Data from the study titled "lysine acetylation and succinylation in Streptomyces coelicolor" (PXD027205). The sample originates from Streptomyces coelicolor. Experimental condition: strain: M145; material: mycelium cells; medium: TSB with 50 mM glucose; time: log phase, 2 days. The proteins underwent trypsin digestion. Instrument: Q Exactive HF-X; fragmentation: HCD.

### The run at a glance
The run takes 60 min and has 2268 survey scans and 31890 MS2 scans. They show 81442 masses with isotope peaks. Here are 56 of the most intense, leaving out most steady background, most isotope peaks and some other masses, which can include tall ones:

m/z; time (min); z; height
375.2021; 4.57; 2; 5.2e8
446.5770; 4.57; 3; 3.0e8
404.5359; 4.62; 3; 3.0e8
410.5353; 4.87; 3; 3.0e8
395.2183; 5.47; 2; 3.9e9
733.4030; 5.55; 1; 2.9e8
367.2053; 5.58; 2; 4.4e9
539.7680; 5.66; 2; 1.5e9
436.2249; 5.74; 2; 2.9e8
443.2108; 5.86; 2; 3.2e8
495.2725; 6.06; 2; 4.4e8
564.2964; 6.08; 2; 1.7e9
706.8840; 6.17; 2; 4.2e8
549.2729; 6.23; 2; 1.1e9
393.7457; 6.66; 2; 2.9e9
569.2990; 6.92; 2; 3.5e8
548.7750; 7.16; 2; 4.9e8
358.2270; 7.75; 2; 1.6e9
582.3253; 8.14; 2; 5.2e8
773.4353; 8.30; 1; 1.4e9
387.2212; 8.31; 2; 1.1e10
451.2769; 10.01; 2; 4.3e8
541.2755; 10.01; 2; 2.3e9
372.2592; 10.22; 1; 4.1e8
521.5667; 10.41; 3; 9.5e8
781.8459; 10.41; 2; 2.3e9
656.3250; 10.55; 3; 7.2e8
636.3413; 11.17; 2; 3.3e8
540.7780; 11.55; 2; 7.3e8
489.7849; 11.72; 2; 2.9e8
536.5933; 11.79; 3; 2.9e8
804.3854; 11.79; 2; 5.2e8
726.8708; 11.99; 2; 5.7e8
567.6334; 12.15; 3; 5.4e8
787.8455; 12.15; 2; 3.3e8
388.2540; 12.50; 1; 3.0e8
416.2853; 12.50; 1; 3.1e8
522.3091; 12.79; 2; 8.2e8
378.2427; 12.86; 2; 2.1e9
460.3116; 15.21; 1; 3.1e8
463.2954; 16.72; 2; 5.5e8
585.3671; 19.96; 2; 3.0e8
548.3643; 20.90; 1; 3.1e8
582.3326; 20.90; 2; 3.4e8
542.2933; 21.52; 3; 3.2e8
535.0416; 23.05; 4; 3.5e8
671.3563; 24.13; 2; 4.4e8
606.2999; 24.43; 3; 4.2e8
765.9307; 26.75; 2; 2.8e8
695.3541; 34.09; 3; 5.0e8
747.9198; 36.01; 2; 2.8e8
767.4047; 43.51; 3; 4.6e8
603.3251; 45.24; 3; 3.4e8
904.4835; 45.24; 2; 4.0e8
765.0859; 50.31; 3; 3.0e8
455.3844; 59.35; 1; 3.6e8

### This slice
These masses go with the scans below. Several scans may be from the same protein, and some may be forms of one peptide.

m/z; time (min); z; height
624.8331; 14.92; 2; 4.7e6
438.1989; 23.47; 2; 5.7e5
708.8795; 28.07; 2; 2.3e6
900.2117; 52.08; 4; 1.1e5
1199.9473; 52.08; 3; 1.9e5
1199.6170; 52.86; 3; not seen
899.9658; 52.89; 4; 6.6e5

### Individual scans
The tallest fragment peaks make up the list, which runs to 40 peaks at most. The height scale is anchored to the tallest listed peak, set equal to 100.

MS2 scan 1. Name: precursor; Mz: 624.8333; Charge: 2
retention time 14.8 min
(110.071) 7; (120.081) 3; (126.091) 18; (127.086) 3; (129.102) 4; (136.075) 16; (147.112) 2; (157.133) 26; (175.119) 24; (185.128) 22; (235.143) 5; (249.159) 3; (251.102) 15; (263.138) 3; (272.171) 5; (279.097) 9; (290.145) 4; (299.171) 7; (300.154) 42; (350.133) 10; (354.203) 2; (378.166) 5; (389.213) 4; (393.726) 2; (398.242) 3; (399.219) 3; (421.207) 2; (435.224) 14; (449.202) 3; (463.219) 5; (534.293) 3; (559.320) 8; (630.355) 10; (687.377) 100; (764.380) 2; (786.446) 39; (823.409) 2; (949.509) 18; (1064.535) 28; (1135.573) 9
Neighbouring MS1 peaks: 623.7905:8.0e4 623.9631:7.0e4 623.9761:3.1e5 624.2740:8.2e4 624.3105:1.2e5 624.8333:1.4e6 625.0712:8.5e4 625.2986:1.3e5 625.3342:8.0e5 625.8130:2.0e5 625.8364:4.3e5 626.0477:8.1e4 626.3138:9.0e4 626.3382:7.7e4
Explained peaks:
175.119: y1
290.145: y2
389.213: y3
559.320: y4
630.355: y5
687.377: y6
786.446: y7
393.726: y7^2
949.509: y8
1064.535: y9
1135.573: y10
185.128: b2
300.154: b3
463.219: b4
157.133: a2
435.224: a4
235.143: int. YV-CO
251.102: int. DY-CO
263.138: int. YV
279.097: int. DY
299.171: int. GAK(ac)
350.133: int. ADY
378.166: int. DYV
398.242: int. VGAK(ac)
449.202: int. ADYV
126.091: imm K(ac)-NH3
136.075: imm Y
Top hit: LADYVGAK(ac)VDR (99%)
From: Ribose-phosphate pyrophosphokinase (prs, Q9K3U0)

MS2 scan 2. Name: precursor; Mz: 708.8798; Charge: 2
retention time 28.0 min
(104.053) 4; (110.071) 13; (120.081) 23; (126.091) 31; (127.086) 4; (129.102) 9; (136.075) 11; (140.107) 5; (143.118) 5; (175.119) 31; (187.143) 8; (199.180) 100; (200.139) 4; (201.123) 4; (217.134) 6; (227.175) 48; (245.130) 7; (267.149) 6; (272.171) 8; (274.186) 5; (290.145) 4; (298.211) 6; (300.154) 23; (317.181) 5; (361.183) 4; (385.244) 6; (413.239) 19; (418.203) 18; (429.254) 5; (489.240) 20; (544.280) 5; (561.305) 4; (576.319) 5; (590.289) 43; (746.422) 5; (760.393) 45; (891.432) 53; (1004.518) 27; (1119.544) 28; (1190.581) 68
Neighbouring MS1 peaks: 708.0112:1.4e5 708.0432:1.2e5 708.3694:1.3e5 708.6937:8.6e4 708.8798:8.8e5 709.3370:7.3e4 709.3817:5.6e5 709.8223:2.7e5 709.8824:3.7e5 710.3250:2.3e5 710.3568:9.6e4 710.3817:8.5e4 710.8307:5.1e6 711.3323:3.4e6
Explained peaks:
175.119: y1
290.145: y2
361.183: y3
418.203: y4
489.240: y5
590.289: y6
760.393: y7
891.432: y8
1004.518: y9
1119.544: y10
1190.581: y11
227.175: b2
298.211: b3
413.239: b4
199.180: a2
385.244: a4
217.134: int. LM-CO
245.130: int. LM
300.154: int. IAD
104.053: imm M
126.091: imm K(ac)-NH3
143.118: imm K(ac)
Top hit: LIADLMK(ac)TAGADR (99%)
From: Ribose-phosphate pyrophosphokinase (prs, Q9K3U0)

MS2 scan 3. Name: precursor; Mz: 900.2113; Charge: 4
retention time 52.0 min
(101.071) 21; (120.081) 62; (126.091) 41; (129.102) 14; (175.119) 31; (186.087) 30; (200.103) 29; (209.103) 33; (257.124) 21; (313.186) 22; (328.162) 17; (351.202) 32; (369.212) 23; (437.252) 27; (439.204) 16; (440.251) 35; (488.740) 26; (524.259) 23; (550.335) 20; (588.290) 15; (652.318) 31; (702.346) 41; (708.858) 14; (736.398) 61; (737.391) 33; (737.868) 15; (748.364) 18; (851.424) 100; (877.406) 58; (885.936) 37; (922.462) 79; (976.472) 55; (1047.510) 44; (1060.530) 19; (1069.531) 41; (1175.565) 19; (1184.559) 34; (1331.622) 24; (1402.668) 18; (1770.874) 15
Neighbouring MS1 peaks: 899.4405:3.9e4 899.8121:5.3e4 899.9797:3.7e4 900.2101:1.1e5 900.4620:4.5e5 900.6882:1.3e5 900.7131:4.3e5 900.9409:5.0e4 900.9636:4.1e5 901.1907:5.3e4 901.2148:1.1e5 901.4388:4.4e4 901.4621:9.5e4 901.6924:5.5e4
Explained peaks:
175.119: y1
437.252: y3
550.335: y4
736.398: y6
851.424: y7
922.462: y8
1069.531: y9
1184.559: y10
1331.622: y11
1402.668: y12
1770.874: y15
885.936: y15^2
209.103: b2
748.364: b7
877.406: b8
439.204: b8^2
976.472: b9
488.740: b9^2
1047.510: b10
524.259: b10^2
1175.565: b11
588.290: b11^2
652.318: b12^2
708.858: b13^2
200.103: int. AQ
257.124: int. QQ
313.186: int. GVGV
328.162: int. AQQ
351.202: int. PTK(ac)-H2O
369.212: int. PTK(ac)
440.251: int. PTK(ac)A
702.346: int. PTK(ac)AFD
101.071: imm Q
120.081: imm F
126.091: imm K(ac)-NH3
Top hit: AHPELAEEVAQQLGVGVVPTK(ac)AFDFAN(deam)GEIYVR (90%)
From: Ribose-phosphate pyrophosphokinase (prs, Q9K3U0)

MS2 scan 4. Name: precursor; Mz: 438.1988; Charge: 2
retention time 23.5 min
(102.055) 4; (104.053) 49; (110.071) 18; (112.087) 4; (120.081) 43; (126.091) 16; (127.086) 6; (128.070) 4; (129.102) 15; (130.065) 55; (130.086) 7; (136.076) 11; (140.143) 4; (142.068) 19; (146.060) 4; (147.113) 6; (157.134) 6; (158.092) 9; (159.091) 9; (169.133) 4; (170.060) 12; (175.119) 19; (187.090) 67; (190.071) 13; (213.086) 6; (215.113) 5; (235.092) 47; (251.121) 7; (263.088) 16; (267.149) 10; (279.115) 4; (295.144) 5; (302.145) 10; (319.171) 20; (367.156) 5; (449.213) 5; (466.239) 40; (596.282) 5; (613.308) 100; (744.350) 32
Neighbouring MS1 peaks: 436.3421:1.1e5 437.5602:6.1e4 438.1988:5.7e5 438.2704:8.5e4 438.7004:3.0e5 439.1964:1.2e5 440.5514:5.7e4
Explained peaks:
175.119: y1
319.171: y3
466.239: y4
613.308: y5
744.350: y6
263.088: b2
158.092: y1-NH3
215.113: y2-NH3
302.145: y3-NH3
449.213: y4-NH3
596.282: y5-NH3
235.092: a2
251.121: int. MF-CO
267.149: int. FF-CO
279.115: int. MF
295.144: int. FF
104.053: imm M
112.087: imm R-NH3
120.081: imm F
Top hit: MMFFSGR (99%)
From: Ribose-phosphate pyrophosphokinase (prs, Q9K3U0)

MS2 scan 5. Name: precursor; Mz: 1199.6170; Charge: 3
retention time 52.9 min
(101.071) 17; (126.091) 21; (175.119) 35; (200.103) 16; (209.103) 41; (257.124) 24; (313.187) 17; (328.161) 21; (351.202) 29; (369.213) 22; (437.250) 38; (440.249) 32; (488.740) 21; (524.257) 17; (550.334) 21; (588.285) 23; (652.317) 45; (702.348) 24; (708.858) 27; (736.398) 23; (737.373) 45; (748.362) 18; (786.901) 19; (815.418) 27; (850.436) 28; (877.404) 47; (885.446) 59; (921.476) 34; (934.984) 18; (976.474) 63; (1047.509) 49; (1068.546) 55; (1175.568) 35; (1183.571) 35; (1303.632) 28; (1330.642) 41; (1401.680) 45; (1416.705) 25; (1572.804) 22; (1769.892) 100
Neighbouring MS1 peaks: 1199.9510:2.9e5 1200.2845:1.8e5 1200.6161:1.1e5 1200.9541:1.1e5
Against scan 3, the neutral mass is about 0.99 Da lighter. Shared peaks include that scan's b11, b11^2, b12^2, b13^2, y1, y3, y4 and y6. Moved by the same mass: scan 3's y7 to 850.436, y8 to 921.476, y9 to 1068.546, y10 to 1183.571, y11 to 1330.642.
Explained peaks:
175.119: y1
437.250: y3
550.334: y4
736.398: y6
850.436: y7
921.476: y8
1068.546: y9
1183.571: y10
1330.642: y11
1401.680: y12
1769.892: y15
885.446: y15^2
934.984: y16^2
209.103: b2
748.362: b7
877.404: b8
976.474: b9
488.740: b9^2
1047.509: b10
524.257: b10^2
1175.568: b11
588.285: b11^2
1303.632: b12
652.317: b12^2
1416.705: b13
708.858: b13^2
737.373: b14^2
1572.804: b15
786.901: b15^2
815.418: b16^2
200.103: int. AQ
257.124: int. QQ
313.187: int. GVGV
328.161: int. AQQ
351.202: int. PTK(ac)-H2O
369.213: int. PTK(ac)
440.249: int. PTK(ac)A
702.348: int. PTK(ac)AFD
101.071: imm Q
126.091: imm K(ac)-NH3
Top hit: AHPELAEEVAQQLGVGVVPTK(ac)AFDFANGEIYVR (99%)
From: Ribose-phosphate pyrophosphokinase (prs, Q9K3U0)

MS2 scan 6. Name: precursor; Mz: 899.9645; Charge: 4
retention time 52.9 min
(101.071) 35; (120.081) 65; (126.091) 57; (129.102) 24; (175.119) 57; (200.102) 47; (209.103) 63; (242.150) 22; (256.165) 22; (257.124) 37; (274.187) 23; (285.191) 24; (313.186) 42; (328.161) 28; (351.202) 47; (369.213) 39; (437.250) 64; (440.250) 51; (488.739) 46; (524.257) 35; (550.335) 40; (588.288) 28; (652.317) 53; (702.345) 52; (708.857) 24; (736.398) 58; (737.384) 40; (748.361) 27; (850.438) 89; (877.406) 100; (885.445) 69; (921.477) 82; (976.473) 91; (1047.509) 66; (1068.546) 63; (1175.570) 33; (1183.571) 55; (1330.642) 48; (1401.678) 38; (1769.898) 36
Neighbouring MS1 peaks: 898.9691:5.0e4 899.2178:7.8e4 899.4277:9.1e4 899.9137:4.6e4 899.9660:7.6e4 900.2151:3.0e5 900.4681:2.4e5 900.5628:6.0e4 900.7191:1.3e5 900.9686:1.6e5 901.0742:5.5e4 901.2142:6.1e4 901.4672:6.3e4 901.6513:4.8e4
Same neutral mass as scan 5, in a different charge state and at about the same time. Recurring here: that scan's y7, y8, y9, y10, y11, y12, y15 and y15^2.
Explained peaks:
175.119: y1
274.187: y2
437.250: y3
550.335: y4
736.398: y6
850.438: y7
921.477: y8
1068.546: y9
1183.571: y10
1330.642: y11
1401.678: y12
1769.898: y15
885.445: y15^2
209.103: b2
748.361: b7
877.406: b8
976.473: b9
488.739: b9^2
1047.509: b10
524.257: b10^2
1175.570: b11
588.288: b11^2
652.317: b12^2
708.857: b13^2
200.102: int. AQ
242.150: int. QL
256.165: int. VGV
257.124: int. QQ
313.186: int. GVGV
328.161: int. AQQ
351.202: int. PTK(ac)-H2O
369.213: int. PTK(ac)
440.250: int. PTK(ac)A
702.345: int. PTK(ac)AFD
101.071: imm Q
120.081: imm F
126.091: imm K(ac)-NH3
Top hit: AHPELAEEVAQQLGVGVVPTK(ac)AFDFANGEIYVR (99%)
From: Ribose-phosphate pyrophosphokinase (prs, Q9K3U0)

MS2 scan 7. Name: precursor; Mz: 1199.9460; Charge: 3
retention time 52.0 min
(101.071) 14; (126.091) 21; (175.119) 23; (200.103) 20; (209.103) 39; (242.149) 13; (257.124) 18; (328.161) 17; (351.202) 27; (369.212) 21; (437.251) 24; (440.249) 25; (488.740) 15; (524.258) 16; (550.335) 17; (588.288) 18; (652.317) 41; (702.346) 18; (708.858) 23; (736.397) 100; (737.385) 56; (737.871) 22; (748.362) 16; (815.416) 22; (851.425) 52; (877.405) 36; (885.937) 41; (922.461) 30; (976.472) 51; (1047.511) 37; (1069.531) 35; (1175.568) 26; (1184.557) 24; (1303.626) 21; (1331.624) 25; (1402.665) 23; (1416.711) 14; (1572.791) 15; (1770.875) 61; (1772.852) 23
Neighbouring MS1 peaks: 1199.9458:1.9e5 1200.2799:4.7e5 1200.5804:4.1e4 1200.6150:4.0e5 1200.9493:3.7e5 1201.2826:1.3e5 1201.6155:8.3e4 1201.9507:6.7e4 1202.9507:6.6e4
Same neutral mass as scan 3, at another charge and at about the same time. Recurring here: scan 3's y7, y8, y9, y10, y11, y12, y15 and y15^2.
Explained peaks:
175.119: y1
437.251: y3
550.335: y4
736.397: y6
851.425: y7
922.461: y8
1069.531: y9
1184.557: y10
1331.624: y11
1402.665: y12
1770.875: y15
885.937: y15^2
209.103: b2
748.362: b7
877.405: b8
976.472: b9
488.740: b9^2
1047.511: b10
524.258: b10^2
1175.568: b11
588.288: b11^2
1303.626: b12
652.317: b12^2
1416.711: b13
708.858: b13^2
1572.791: b15
815.416: b16^2
200.103: int. AQ
242.149: int. QL
257.124: int. QQ
328.161: int. AQQ
351.202: int. PTK(ac)-H2O
369.212: int. PTK(ac)
440.249: int. PTK(ac)A
702.346: int. PTK(ac)AFD
101.071: imm Q
126.091: imm K(ac)-NH3
Top hit: AHPELAEEVAQQLGVGVVPTK(ac)AFDFAN(deam)GEIYVR (90%)
From: Ribose-phosphate pyrophosphokinase (prs, Q9K3U0)

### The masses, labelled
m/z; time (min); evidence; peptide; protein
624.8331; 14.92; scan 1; LADYVGAK(ac)VDR; prs
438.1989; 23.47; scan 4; MMFFSGR; prs
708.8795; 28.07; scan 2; LIADLMK(ac)TAGADR; prs
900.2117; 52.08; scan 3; AHPELAEEVAQQLGVGVVPTK(ac)AFDFAN(deam)GEIYVR; prs
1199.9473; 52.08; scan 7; AHPELAEEVAQQLGVGVVPTK(ac)AFDFAN(deam)GEIYVR; prs
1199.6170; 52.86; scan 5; AHPELAEEVAQQLGVGVVPTK(ac)AFDFANGEIYVR; prs
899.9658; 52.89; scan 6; AHPELAEEVAQQLGVGVVPTK(ac)AFDFANGEIYVR; prs

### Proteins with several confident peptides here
- Scans 1, 2, 3, 4, 5, 6 and 7: 4 peptides of Ribose-phosphate pyrophosphokinase (prs, Q9K3U0). These scans cover residues 12-51, 119-131 and 159-169 of its 324 residues.